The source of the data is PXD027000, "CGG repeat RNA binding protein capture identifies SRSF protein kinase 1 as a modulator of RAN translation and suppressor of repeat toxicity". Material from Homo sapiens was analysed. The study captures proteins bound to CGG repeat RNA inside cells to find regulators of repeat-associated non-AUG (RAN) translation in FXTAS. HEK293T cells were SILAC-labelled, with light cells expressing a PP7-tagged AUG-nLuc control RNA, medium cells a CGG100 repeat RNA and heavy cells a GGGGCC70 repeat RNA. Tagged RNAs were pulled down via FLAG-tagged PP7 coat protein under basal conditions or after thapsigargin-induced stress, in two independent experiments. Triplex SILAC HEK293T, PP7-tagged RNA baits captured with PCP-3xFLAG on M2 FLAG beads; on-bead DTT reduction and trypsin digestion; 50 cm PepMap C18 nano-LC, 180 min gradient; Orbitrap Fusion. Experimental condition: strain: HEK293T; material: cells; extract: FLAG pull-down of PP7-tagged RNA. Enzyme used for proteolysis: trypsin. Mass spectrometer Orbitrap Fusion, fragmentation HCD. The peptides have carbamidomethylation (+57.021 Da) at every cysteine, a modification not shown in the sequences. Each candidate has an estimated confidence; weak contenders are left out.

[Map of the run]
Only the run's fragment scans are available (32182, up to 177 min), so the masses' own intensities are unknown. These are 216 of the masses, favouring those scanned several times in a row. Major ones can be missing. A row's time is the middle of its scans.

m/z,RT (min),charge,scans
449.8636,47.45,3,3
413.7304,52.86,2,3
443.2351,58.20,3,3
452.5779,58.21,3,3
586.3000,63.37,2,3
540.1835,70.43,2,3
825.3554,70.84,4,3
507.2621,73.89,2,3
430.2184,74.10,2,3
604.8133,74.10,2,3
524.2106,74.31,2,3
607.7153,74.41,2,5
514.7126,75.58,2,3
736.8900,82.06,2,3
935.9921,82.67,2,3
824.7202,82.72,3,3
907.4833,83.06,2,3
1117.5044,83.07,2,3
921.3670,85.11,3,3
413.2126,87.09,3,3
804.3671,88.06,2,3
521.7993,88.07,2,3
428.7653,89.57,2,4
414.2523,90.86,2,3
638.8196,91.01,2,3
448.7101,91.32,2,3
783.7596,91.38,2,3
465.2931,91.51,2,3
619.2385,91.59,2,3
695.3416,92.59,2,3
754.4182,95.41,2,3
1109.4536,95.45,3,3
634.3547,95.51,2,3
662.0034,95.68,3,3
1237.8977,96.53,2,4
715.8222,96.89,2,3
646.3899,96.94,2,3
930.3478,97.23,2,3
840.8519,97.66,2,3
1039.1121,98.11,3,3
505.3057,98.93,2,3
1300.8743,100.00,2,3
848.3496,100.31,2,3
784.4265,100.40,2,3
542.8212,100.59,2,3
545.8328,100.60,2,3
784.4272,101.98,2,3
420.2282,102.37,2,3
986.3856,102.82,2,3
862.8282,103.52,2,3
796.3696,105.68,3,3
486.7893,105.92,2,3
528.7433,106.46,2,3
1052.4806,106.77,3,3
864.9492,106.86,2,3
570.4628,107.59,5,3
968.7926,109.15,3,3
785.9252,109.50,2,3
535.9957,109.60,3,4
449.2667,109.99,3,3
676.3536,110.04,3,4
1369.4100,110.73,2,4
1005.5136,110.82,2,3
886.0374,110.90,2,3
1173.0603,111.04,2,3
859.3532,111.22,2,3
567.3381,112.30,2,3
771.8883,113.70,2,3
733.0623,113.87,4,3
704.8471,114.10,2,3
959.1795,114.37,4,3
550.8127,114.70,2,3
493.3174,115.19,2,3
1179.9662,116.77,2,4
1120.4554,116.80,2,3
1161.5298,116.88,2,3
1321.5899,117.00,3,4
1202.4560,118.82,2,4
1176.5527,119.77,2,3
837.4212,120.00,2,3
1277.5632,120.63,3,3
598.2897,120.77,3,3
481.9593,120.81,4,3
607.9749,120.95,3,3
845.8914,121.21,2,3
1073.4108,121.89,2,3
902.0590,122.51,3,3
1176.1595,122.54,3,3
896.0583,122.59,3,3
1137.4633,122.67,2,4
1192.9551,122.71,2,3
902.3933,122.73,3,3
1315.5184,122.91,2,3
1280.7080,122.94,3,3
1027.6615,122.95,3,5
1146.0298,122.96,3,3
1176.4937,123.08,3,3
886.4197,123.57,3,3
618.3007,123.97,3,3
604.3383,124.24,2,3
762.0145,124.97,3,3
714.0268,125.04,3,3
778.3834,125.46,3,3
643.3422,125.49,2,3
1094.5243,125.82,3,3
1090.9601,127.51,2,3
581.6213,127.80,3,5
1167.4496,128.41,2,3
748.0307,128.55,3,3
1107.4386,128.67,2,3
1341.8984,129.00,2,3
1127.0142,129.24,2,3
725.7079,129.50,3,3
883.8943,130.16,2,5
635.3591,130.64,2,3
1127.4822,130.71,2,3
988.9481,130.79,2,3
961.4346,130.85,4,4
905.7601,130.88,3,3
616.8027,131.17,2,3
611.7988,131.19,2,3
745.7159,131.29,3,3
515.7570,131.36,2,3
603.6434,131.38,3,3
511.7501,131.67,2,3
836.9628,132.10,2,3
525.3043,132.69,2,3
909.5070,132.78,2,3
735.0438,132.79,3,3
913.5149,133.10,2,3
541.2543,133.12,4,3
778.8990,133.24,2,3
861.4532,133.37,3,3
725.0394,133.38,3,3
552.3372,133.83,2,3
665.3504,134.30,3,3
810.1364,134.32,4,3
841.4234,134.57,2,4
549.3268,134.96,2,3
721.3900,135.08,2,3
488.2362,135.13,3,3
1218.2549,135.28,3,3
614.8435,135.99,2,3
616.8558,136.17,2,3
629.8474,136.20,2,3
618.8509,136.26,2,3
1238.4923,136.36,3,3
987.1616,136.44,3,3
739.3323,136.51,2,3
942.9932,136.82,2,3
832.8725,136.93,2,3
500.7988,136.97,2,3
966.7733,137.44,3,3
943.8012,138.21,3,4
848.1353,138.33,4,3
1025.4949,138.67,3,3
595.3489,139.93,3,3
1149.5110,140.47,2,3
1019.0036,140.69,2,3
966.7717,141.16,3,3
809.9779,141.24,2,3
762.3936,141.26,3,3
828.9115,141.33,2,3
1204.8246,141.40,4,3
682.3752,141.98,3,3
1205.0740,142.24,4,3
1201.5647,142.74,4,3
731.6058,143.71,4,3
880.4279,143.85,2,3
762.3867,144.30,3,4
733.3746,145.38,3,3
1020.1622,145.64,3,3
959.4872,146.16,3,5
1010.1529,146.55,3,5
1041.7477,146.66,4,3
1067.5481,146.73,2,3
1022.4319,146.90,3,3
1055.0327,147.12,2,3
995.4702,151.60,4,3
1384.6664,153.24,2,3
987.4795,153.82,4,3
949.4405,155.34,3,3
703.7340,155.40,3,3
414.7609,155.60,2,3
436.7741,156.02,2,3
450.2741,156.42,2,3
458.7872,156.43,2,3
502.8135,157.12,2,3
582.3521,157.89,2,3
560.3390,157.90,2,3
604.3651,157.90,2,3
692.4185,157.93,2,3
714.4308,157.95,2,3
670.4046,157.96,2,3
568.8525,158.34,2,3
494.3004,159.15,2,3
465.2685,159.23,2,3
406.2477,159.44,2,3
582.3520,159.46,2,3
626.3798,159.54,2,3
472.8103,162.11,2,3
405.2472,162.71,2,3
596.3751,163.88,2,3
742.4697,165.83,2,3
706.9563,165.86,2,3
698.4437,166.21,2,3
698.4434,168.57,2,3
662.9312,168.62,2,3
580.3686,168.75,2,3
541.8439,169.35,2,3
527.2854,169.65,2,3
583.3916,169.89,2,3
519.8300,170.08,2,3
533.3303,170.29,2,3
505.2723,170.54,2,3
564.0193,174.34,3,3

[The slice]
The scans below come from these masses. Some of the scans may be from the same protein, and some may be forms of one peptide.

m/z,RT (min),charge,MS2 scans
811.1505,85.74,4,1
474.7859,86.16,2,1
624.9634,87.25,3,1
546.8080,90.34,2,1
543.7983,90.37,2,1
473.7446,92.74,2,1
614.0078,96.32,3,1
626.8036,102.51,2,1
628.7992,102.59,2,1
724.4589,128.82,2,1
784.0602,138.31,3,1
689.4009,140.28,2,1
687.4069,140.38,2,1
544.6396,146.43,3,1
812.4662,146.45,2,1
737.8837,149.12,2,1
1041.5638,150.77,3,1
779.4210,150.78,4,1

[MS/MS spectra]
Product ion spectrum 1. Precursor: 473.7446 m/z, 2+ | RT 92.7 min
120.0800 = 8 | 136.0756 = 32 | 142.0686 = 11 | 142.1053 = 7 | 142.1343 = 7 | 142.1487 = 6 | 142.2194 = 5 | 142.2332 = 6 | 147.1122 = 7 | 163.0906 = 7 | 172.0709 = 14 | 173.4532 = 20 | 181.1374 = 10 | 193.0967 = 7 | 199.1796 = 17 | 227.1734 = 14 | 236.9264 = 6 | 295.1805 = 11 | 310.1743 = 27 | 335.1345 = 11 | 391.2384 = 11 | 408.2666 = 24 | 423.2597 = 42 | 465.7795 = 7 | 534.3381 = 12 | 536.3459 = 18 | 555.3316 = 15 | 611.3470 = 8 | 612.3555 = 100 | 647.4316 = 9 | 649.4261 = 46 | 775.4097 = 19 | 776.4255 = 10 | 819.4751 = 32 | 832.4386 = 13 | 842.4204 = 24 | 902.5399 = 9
Annotated peaks:
y(1)	181.1374
y(2)	295.1805
y(3)	408.2666
y(4)	555.3316
y(5)	612.3555
y(6)	775.4097
y(7)	832.4386
b(2)	172.0709
b(3)	335.1345
y(3)-NH3	391.2384
imm F	120.0800
imm Y	136.0756
Putative IDs:
  NGYGFINR(+6) - 99%
From: Y-box-binding protein 1 (YBX1, P67809) (or a close relative)

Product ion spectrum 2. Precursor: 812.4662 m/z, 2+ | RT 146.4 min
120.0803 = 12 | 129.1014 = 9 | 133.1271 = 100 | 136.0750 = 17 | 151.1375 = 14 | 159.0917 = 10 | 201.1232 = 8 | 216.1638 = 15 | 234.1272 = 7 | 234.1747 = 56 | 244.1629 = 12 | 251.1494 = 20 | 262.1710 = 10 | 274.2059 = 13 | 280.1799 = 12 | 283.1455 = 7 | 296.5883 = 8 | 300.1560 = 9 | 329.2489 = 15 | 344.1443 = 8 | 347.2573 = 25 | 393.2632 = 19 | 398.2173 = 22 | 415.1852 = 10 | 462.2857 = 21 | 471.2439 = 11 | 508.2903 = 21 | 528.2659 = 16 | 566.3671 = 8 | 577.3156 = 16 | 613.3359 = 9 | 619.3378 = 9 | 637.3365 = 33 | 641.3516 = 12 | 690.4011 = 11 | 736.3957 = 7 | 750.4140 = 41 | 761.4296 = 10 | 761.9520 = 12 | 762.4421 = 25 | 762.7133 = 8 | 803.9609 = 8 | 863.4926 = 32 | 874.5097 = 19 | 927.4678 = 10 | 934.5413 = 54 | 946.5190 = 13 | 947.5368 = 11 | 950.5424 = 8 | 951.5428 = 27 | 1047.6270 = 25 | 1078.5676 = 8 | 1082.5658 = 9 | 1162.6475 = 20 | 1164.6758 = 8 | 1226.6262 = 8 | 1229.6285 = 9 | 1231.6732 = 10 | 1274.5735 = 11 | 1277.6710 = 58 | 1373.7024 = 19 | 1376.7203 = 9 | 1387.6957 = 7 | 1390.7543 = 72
Annotated peaks:
y(1)	151.1375
y(2)	280.1799
y(3)	393.2632
y(4)	508.2903
y(5)	637.3365
y(6)	750.4140
y(7)	863.4926
y(8)	934.5413
y(9)	1047.6270
y(10)	1162.6475
y(11)	1277.6710
y(12)	1390.7543
y(13)²⁺	761.9520
b(2)	234.1747
b(3)	347.2573
b(4)	462.2857
b(5)	577.3156
b(6)	690.4011
b(7)	761.4296
b(8)	874.5097
b(11)	1231.6732
y(1)-H2O	133.1271
y(2)-H2O	262.1710
b(2)-H2O	216.1638
b(3)-H2O	329.2489
p-NH3²⁺	803.9609
DLA internal	300.1560
LDD internal	344.1443
LLED internal	471.2439
Putative IDs:
  TK(+4)LDDLALLEDLEK(+4) - 99%
From: Serine/threonine-protein kinase PRP4 homolog (PRP4K, Q13523)

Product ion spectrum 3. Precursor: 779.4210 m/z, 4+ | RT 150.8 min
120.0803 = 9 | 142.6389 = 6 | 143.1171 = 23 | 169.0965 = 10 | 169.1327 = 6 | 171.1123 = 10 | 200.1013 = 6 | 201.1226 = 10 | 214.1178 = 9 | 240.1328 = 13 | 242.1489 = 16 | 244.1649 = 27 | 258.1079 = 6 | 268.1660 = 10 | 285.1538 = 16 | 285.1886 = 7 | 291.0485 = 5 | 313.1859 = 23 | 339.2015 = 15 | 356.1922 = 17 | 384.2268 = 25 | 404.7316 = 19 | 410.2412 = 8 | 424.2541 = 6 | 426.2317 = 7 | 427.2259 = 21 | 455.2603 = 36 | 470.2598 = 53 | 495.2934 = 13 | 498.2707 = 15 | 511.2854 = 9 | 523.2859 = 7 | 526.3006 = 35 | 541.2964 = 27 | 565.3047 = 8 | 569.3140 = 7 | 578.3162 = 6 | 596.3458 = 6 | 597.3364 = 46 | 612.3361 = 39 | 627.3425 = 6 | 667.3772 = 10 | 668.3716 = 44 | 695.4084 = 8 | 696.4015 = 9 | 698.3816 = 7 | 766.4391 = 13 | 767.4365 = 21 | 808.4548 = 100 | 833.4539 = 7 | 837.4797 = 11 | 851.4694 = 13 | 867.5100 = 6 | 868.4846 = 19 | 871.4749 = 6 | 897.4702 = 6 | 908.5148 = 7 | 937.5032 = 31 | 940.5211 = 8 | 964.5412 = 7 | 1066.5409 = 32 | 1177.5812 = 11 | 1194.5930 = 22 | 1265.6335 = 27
Annotated peaks:
y(2)	244.1649
y(4)	470.2598
y(5)	541.2964
y(6)	612.3361
y(8)	808.4548
y(8)²⁺	404.7316
y(9)	937.5032
y(10)	1066.5409
y(11)	1194.5930
y(12)	1265.6335
b(2)	171.1123
b(3)	242.1489
b(4)	313.1859
b(5)	384.2268
b(6)	455.2603
b(7)	526.3006
b(8)	597.3364
b(9)	668.3716
b(10)	767.4365
b(11)	868.4846
y(5)-H2O	523.2859
y(11)-NH3	1177.5812
a(2)	143.1171
PA internal	169.0965
AQ internal	200.1013
VT internal	201.1226
AAA internal	214.1178
PAA internal	240.1328
QE internal	258.1079
PVA internal	268.1660
AAAA internal	285.1538
PVAA internal	339.2015
PAAIA internal	424.2541
PAAIAA internal	495.2934
Putative IDs:
  AVAAAAAAAVTPAAIAAATTTLAQEEPVAAPEPK - 99%
From: Serine/arginine repetitive matrix protein 1 (SRRM1, Q8IYB3)

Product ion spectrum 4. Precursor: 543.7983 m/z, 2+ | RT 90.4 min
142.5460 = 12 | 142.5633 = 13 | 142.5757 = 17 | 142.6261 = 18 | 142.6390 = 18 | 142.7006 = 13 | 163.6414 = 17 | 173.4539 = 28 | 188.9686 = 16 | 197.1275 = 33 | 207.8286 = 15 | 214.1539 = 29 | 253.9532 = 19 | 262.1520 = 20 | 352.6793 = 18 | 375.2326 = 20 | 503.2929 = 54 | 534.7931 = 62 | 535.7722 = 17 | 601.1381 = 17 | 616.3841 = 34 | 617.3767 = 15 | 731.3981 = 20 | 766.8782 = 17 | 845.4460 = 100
Annotated peaks:
y(2)	262.1520
y(3)	375.2326
y(4)	503.2929
y(5)	616.3841
y(6)	731.3981
y(7)	845.4460
a(2)	214.1539
p-H2O²⁺	534.7931
Putative IDs:
  QINDIQLSR - 99%
From: Eukaryotic translation initiation factor 3 subunit I (EIF3I, Q13347)

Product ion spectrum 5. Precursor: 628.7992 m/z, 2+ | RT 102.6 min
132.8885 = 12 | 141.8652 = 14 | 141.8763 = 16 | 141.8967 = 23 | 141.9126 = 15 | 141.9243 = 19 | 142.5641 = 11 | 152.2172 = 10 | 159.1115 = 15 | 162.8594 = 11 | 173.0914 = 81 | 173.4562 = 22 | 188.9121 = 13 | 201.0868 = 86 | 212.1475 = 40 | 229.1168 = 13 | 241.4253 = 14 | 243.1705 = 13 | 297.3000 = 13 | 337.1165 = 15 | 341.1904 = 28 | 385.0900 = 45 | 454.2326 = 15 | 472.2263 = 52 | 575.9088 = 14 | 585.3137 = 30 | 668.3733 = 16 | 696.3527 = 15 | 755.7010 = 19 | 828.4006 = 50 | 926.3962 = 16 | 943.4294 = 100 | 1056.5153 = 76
Annotated peaks:
y(2)	212.1475
y(3)	341.1904
y(4)	472.2263
y(5)	585.3137
y(7)	828.4006
y(8)	943.4294
y(9)	1056.5153
b(2)	201.0868
y(6)-H2O	696.3527
y(8)-NH3	926.3962
a(2)	173.0914
LD internal	229.1168
Putative IDs:
  AELDNELMEGK(+8) - 99%
From: Serine/threonine-protein kinase PRP4 homolog (PRP4K, Q13523)

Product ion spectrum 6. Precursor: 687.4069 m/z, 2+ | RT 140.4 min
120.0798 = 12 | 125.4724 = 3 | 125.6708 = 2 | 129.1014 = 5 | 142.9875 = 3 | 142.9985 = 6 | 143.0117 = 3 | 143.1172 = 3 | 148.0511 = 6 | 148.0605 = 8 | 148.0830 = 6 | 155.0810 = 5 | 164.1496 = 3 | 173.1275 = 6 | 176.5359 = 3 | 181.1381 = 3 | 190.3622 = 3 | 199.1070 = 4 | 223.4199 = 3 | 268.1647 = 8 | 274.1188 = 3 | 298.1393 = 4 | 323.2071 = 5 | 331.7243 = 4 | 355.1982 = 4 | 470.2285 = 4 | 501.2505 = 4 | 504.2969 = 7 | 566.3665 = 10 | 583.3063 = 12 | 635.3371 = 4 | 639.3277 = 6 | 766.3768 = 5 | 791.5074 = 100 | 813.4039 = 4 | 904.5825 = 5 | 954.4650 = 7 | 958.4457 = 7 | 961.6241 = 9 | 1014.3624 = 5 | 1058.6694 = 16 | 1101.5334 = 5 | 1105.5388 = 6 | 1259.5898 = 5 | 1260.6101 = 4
Annotated peaks:
y(1)	181.1381
y(7)	791.5074
y(8)	904.5825
y(9)	961.6241
y(10)	1058.6694
b(5)	470.2285
b(6)	583.3063
b(3)-H2O	298.1393
a(2)	173.1275
PG internal	155.0810
PGI internal	268.1647
Putative IDs:
  LSDPGIPITVLSR(+6) - 85%
From: Tyrosine-protein kinase JAK1 (JAK1, P23458)

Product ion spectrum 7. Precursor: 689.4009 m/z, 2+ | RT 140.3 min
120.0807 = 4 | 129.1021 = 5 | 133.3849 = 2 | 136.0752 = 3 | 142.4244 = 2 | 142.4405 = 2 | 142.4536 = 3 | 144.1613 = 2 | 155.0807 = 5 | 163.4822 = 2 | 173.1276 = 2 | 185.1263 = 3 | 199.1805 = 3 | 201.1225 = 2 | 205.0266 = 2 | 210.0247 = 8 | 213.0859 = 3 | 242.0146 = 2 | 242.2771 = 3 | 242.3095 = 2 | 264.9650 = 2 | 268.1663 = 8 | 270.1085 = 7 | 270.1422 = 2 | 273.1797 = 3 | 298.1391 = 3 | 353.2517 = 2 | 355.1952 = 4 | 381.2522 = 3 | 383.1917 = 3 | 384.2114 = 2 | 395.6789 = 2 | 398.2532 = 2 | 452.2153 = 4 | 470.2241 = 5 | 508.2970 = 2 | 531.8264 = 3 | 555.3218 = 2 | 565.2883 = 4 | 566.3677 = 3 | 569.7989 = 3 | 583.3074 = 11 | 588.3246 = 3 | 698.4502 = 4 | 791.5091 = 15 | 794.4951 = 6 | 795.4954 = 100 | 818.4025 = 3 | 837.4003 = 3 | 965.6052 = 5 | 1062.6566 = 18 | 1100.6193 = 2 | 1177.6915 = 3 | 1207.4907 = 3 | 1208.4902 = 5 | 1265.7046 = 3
Against scan 6, this peptide measures about 3.99 Da heavier. Recurring here: that scan's b(5) and b(6). Moved by the same mass: that scan's y(1) to 185.1263, y(7) to 795.4954, y(9) to 965.6052, y(10) to 1062.6566.
Annotated peaks:
y(1)	185.1263
y(6)	698.4502
y(7)	795.4954
y(7)²⁺	398.2532
y(9)	965.6052
y(10)	1062.6566
y(10)²⁺	531.8264
y(11)	1177.6915
b(2)	201.1225
b(5)	470.2241
b(6)	583.3074
b(3)-H2O	298.1391
b(5)-H2O	452.2153
b(6)-H2O	565.2883
a(2)	173.1276
PG internal	155.0807
DP internal	213.0859
PGI internal	268.1663
DPG internal	270.1085
GIPI internal	381.2522
DPGI internal	383.1917
Putative IDs:
  LSDPGIPITVLSR(+10) - 99%
From: Tyrosine-protein kinase JAK1 (JAK1, P23458)

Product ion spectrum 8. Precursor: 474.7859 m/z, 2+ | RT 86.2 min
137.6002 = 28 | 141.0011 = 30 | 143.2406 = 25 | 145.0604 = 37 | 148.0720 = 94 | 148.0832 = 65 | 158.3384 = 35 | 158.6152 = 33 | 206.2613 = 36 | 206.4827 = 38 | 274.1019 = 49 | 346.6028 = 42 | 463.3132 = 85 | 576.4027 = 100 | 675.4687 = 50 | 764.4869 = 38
Annotated peaks:
y(4)	463.3132
y(5)	576.4027
y(6)	675.4687
b(2)	145.0604
b(3)	274.1019
Putative IDs:
  SGEVLVNVK(+4) - 99%
From: Eukaryotic translation initiation factor 3 subunit I (EIF3I, Q13347)

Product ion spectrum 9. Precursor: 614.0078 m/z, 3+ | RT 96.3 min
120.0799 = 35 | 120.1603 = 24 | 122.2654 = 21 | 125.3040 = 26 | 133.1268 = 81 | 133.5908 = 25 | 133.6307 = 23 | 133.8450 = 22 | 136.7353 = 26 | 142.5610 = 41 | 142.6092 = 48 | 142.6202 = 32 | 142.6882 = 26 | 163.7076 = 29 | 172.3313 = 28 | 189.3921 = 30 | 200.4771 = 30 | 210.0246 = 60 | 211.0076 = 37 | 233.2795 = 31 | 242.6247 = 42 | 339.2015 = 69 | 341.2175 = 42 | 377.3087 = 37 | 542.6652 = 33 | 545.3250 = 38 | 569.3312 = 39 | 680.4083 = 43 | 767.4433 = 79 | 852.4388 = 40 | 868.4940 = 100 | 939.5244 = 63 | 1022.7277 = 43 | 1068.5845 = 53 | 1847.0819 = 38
Annotated peaks:
y(3)	377.3087
y(6)	680.4083
y(7)	767.4433
y(8)	868.4940
y(9)	939.5244
y(10)	1068.5845
b(5)	545.3250
y(1)-H2O	133.1268
Putative IDs:
  VK(+4)EPSVQEATSTSDILK(+4) - 90%
From: Serine/arginine repetitive matrix protein 1 (SRRM1, Q8IYB3)

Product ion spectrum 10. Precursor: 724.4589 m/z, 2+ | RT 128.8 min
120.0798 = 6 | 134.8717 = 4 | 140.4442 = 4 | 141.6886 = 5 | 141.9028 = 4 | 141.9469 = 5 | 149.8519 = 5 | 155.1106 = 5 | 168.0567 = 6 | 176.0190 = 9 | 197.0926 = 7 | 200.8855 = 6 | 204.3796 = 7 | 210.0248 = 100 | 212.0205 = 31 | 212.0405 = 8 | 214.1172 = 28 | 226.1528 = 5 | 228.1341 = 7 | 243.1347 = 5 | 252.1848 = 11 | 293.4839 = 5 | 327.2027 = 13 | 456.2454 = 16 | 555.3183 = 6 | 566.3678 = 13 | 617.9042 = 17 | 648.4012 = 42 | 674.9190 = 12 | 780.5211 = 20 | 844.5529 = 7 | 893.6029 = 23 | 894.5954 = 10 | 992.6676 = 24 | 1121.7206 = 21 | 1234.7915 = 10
Annotated peaks:
y(2)	252.1848
y(5)	648.4012
y(6)	780.5211
y(7)	893.6029
y(8)	992.6676
y(9)	1121.7206
y(10)	1234.7915
y(10)²⁺	617.9042
y(11)²⁺	674.9190
b(2)	214.1172
b(3)	327.2027
b(4)	456.2454
b(5)	555.3183
b(2)-NH3	197.0926
NL internal	228.1341
LE internal	243.1347
Putative IDs:
  VNLEVIK(+4)PWITK(+4) - 99%
From: Serine/arginine repetitive matrix protein 1 (SRRM1, Q8IYB3)

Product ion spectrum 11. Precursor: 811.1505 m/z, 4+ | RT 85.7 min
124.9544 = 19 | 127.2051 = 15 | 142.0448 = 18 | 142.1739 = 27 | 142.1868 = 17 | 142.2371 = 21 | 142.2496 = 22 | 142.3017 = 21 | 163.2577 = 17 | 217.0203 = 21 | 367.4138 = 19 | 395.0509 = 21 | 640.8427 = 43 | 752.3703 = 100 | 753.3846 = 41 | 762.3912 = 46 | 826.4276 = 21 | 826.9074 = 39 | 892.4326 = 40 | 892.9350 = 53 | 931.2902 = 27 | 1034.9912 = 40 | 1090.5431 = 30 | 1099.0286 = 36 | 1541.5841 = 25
Annotated peaks:
y(12)²⁺	640.8427
y(15)²⁺	762.3912
y(16)²⁺	826.9074
y(17)²⁺	892.4326
y(20)²⁺	1034.9912
y(21)²⁺	1099.0286
b(6)	752.3703
y(15)-H2O²⁺	753.3846
y(17)²⁺ M+1	892.9350
Putative IDs:
  R(+6)PQYSNPPVQGEVMEGADNQGAGEQGR(+6)PVR(+6) - 60%
From: Y-box-binding protein 1 (YBX1, P67809), if the peptide is right

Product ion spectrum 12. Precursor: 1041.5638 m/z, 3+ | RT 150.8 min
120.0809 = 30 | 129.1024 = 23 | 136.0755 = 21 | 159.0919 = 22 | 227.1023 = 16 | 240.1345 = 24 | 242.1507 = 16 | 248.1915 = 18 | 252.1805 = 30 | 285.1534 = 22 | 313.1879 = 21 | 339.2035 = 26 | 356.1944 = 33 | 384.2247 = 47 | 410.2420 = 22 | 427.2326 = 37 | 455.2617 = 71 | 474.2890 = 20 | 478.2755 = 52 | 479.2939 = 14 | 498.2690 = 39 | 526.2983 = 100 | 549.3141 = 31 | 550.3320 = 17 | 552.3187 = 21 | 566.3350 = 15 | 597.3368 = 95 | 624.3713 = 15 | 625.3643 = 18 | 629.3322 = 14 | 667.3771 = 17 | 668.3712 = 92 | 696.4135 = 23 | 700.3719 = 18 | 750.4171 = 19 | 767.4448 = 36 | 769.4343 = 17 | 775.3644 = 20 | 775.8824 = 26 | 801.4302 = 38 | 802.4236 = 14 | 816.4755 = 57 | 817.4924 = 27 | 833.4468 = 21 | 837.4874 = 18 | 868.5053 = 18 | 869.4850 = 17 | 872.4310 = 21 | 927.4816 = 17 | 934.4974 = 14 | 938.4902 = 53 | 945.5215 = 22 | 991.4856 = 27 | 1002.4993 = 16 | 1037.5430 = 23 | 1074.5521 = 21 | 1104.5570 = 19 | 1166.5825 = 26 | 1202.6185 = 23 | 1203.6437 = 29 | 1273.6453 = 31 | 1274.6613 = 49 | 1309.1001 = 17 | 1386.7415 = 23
Against scan 3, the neutral mass is about 8.01 Da heavier. The peaks in common include scan 3's b(3), b(4), b(5), b(6), b(7), b(8), b(9) and b(10). Shifted by that mass: that scan's y(2) to 252.1805, y(4) to 478.2755, y(5) to 549.3141, y(8) to 816.4755, y(9) to 945.5215.
Annotated peaks:
y(2)	252.1805
y(4)	478.2755
y(5)	549.3141
y(8)	816.4755
y(9)	945.5215
y(10)	1074.5521
y(11)	1202.6185
y(12)	1273.6453
y(13)	1386.7415
b(3)	242.1507
b(4)	313.1879
b(5)	384.2247
b(6)	455.2617
b(7)	526.2983
b(8)	597.3368
b(9)	668.3712
b(10)	767.4448
EP internal	227.1023
PAA internal	240.1345
PVAA internal	339.2035
Putative IDs:
  AVAAAAAAAVTPAAIAAATTTLAQEEPVAAPEPK(+8) - 99%
From: Serine/arginine repetitive matrix protein 1 (SRRM1, Q8IYB3)

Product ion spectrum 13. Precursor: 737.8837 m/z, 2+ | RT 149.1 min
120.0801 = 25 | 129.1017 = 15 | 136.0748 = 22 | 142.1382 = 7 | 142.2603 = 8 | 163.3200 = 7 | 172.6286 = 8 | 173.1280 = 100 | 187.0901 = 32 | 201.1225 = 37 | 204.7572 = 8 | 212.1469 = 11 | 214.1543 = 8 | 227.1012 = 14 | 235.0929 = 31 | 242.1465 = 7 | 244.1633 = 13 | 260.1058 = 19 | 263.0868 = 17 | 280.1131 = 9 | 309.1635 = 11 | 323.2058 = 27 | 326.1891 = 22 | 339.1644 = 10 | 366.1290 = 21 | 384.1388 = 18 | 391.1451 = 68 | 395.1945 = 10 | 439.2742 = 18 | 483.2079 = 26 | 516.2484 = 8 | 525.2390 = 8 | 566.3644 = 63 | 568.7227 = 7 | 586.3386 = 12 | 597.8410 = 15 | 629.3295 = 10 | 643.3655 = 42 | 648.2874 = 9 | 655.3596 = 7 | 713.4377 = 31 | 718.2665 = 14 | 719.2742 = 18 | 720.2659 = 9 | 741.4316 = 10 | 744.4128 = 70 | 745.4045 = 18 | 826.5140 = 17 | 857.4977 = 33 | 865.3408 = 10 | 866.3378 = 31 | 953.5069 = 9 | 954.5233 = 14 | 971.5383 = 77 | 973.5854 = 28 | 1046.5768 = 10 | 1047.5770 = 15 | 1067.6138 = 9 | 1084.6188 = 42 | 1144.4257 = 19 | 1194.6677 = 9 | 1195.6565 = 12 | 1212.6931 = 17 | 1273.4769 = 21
Annotated peaks:
y(2)	212.1469
y(3)	326.1891
y(4)	439.2742
y(5)	586.3386
y(6)	643.3655
y(7)	744.4128
y(8)	857.4977
y(9)	971.5383
y(10)	1084.6188
y(11)	1212.6931
b(2)	263.0868
b(3)	391.1451
y(3)-NH3	309.1635
y(9)-NH3	954.5233
y(10)-NH3	1067.6138
y(11)-H2O	1194.6677
y(11)-NH3	1195.6565
y(11)-H2O²⁺	597.8410
a(2)	235.0929
MQ internal	260.1058
imm F	120.0801
Putative IDs:
  MMQINLTGFLNGK(+8) - 99%
From: Serine/arginine repetitive matrix protein 1 (SRRM1, Q8IYB3)

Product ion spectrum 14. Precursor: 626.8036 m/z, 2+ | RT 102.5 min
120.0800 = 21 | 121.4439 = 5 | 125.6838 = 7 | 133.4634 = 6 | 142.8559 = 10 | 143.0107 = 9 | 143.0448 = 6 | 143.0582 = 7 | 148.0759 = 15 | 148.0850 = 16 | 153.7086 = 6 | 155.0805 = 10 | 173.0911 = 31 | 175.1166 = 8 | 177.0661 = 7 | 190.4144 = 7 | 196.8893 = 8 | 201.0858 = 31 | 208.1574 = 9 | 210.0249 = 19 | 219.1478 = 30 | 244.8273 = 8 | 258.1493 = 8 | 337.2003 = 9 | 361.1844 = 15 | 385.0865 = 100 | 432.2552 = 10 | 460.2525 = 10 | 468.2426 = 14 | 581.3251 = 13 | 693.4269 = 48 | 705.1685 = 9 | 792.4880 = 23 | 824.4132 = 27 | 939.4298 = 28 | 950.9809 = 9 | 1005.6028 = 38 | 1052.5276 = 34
Against scan 5, this peptide measures about 3.99 Da lighter. The peaks in common include scan 5's b(2). Shifted by that mass: scan 5's y(2) to 208.1574, y(3) to 337.2003, y(4) to 468.2426, y(5) to 581.3251, y(7) to 824.4132.
Annotated peaks:
y(2)	208.1574
y(3)	337.2003
y(4)	468.2426
y(5)	581.3251
y(7)	824.4132
y(8)	939.4298
y(9)	1052.5276
b(2)	201.0858
a(2)	173.0911
Putative IDs:
  AELDNELMEGK(+4) - 99%
From: Serine/threonine-protein kinase PRP4 homolog (PRP4K, Q13523)

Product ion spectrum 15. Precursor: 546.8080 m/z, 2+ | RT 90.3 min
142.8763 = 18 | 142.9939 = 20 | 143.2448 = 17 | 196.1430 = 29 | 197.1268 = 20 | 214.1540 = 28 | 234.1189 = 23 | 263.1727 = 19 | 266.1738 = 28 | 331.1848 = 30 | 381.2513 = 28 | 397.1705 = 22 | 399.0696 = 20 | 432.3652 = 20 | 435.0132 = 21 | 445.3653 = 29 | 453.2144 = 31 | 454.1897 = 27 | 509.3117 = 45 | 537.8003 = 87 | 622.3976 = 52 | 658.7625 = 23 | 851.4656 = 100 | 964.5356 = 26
Against scan 4, this peptide measures about 6.02 Da heavier. Shifted by that mass: scan 4's y(3) to 381.2513, y(4) to 509.3117, y(5) to 622.3976, y(7) to 851.4656.
Annotated peaks:
y(3)	381.2513
y(4)	509.3117
y(5)	622.3976
y(7)	851.4656
y(8)	964.5356
b(4)-H2O	453.2144
b(4)-NH3	454.1897
a(2)	214.1540
p-H2O²⁺	537.8003
Putative IDs:
  QINDIQLSR(+6) - 99%
From: Eukaryotic translation initiation factor 3 subunit I (EIF3I, Q13347)

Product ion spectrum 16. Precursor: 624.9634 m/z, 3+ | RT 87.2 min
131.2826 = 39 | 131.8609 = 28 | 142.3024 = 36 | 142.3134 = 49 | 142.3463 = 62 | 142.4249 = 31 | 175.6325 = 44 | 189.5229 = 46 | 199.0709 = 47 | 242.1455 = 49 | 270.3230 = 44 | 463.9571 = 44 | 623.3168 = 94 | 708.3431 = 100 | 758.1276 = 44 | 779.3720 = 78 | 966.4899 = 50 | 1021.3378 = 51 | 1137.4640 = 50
Annotated peaks:
y(5)	623.3168
b(6)	708.3431
b(7)	779.3720
b(10)	1137.4640
Putative IDs:
  K(+4)ETESEAEDNLDDLEK(+4) - 65%
From: Serine/arginine repetitive matrix protein 1 (SRRM1, Q8IYB3), if the peptide is right

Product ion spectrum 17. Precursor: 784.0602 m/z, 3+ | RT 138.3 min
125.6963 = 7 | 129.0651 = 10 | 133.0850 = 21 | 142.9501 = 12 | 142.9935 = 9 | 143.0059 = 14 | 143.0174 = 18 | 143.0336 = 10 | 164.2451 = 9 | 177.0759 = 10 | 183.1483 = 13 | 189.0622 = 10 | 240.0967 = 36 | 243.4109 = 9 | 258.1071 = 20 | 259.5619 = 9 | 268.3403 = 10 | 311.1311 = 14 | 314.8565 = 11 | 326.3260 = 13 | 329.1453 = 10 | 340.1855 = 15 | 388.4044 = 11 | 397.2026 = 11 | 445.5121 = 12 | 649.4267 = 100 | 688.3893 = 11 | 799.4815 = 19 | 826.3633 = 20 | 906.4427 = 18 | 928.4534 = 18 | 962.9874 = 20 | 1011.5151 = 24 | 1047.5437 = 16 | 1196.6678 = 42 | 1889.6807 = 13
Annotated peaks:
y(7)	799.4815
y(12)	1196.6678
y(17)²⁺	906.4427
y(18)²⁺	962.9874
y(19)²⁺	1011.5151
b(2)	258.1071
b(3)	329.1453
b(2)-H2O	240.0967
b(3)-H2O	311.1311
PLE internal	340.1855
Putative IDs:
  EQAPLEMSMHPAASAPLSVFTK(+8) - 90%
From: Transcription initiation factor TFIID subunit 2 (TAF2, Q6P1X5)

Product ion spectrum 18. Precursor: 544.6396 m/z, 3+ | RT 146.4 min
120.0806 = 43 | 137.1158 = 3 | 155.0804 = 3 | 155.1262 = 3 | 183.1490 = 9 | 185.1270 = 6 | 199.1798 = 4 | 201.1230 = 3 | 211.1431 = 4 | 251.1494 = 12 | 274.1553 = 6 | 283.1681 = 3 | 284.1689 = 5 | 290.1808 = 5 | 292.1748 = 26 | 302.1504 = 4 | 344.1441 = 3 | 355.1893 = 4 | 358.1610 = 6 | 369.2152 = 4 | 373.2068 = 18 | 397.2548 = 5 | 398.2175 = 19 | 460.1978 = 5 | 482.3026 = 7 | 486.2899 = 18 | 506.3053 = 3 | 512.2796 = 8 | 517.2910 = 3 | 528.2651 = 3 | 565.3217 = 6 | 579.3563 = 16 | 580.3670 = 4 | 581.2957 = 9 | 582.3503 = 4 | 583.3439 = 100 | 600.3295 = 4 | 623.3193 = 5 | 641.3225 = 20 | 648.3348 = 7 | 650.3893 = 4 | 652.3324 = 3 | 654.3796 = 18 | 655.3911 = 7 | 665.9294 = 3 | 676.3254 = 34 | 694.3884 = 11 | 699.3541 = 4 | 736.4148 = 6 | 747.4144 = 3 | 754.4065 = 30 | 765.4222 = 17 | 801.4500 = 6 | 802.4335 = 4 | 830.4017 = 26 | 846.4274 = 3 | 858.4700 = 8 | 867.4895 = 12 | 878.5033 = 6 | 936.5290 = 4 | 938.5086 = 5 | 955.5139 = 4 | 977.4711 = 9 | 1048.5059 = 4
Annotated peaks:
y(1)	155.1262
y(2)	284.1689
y(3)	397.2548
y(4)	512.2796
y(5)	641.3225
y(6)	754.4065
y(7)	867.4895
b(5)	581.2957
b(6)	694.3884
b(7)	765.4222
b(8)	878.5033
y(1)-H2O	137.1158
b(7)-H2O	747.4144
LDD internal	344.1441
LED internal	358.1610
Putative IDs:
  TK(+8)LDDLALLEDLEK(+8) - 99%
From: Serine/threonine-protein kinase PRP4 homolog (PRP4K, Q13523)

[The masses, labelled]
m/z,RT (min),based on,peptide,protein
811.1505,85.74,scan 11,R(+6)PQYSNPPVQGEVMEGADNQGAGEQGR(+6)PVR(+6) (uncertain),"YBX1, if the peptide is right"
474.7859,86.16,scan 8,SGEVLVNVK(+4),EIF3I
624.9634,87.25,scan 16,K(+4)ETESEAEDNLDDLEK(+4) (uncertain),"SRRM1, if the peptide is right"
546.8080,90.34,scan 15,QINDIQLSR(+6),EIF3I
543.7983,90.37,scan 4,QINDIQLSR,EIF3I
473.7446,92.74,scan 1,NGYGFINR(+6),YBX1 (or a close relative)
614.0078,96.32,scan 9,VK(+4)EPSVQEATSTSDILK(+4),SRRM1
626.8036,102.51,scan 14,AELDNELMEGK(+4),PRP4K
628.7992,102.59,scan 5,AELDNELMEGK(+8),PRP4K
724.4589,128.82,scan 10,VNLEVIK(+4)PWITK(+4),SRRM1
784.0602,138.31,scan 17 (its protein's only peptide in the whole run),EQAPLEMSMHPAASAPLSVFTK(+8),TAF2 (rests on one peptide)
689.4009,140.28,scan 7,LSDPGIPITVLSR(+10),JAK1
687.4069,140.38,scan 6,LSDPGIPITVLSR(+6),JAK1
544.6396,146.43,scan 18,TK(+8)LDDLALLEDLEK(+8),PRP4K
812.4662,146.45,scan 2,TK(+4)LDDLALLEDLEK(+4),PRP4K
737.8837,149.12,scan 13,MMQINLTGFLNGK(+8),SRRM1
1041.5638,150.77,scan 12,AVAAAAAAAVTPAAIAAATTTLAQEEPVAAPEPK(+8),SRRM1
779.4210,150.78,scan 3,AVAAAAAAAVTPAAIAAATTTLAQEEPVAAPEPK,SRRM1

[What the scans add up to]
- Scans 2, 5, 14 and 18: 2 peptides of Serine/threonine-protein kinase PRP4 homolog (PRP4K, Q13523). These scans cover residues 98-111 and 118-128 of its 1007 residues.
- Scans 3, 9, 10, 12 and 13: 4 peptides of Serine/arginine repetitive matrix protein 1 (SRRM1, Q8IYB3). These scans cover residues 43-54, 84-96, 230-246 and 836-869 of its 904 residues. Scan 16 may belong here too.
- Scans 4, 8 and 15: 2 peptides of Eukaryotic translation initiation factor 3 subunit I (EIF3I, Q13347). These scans cover residues 177-185 and 190-198 of its 325 residues.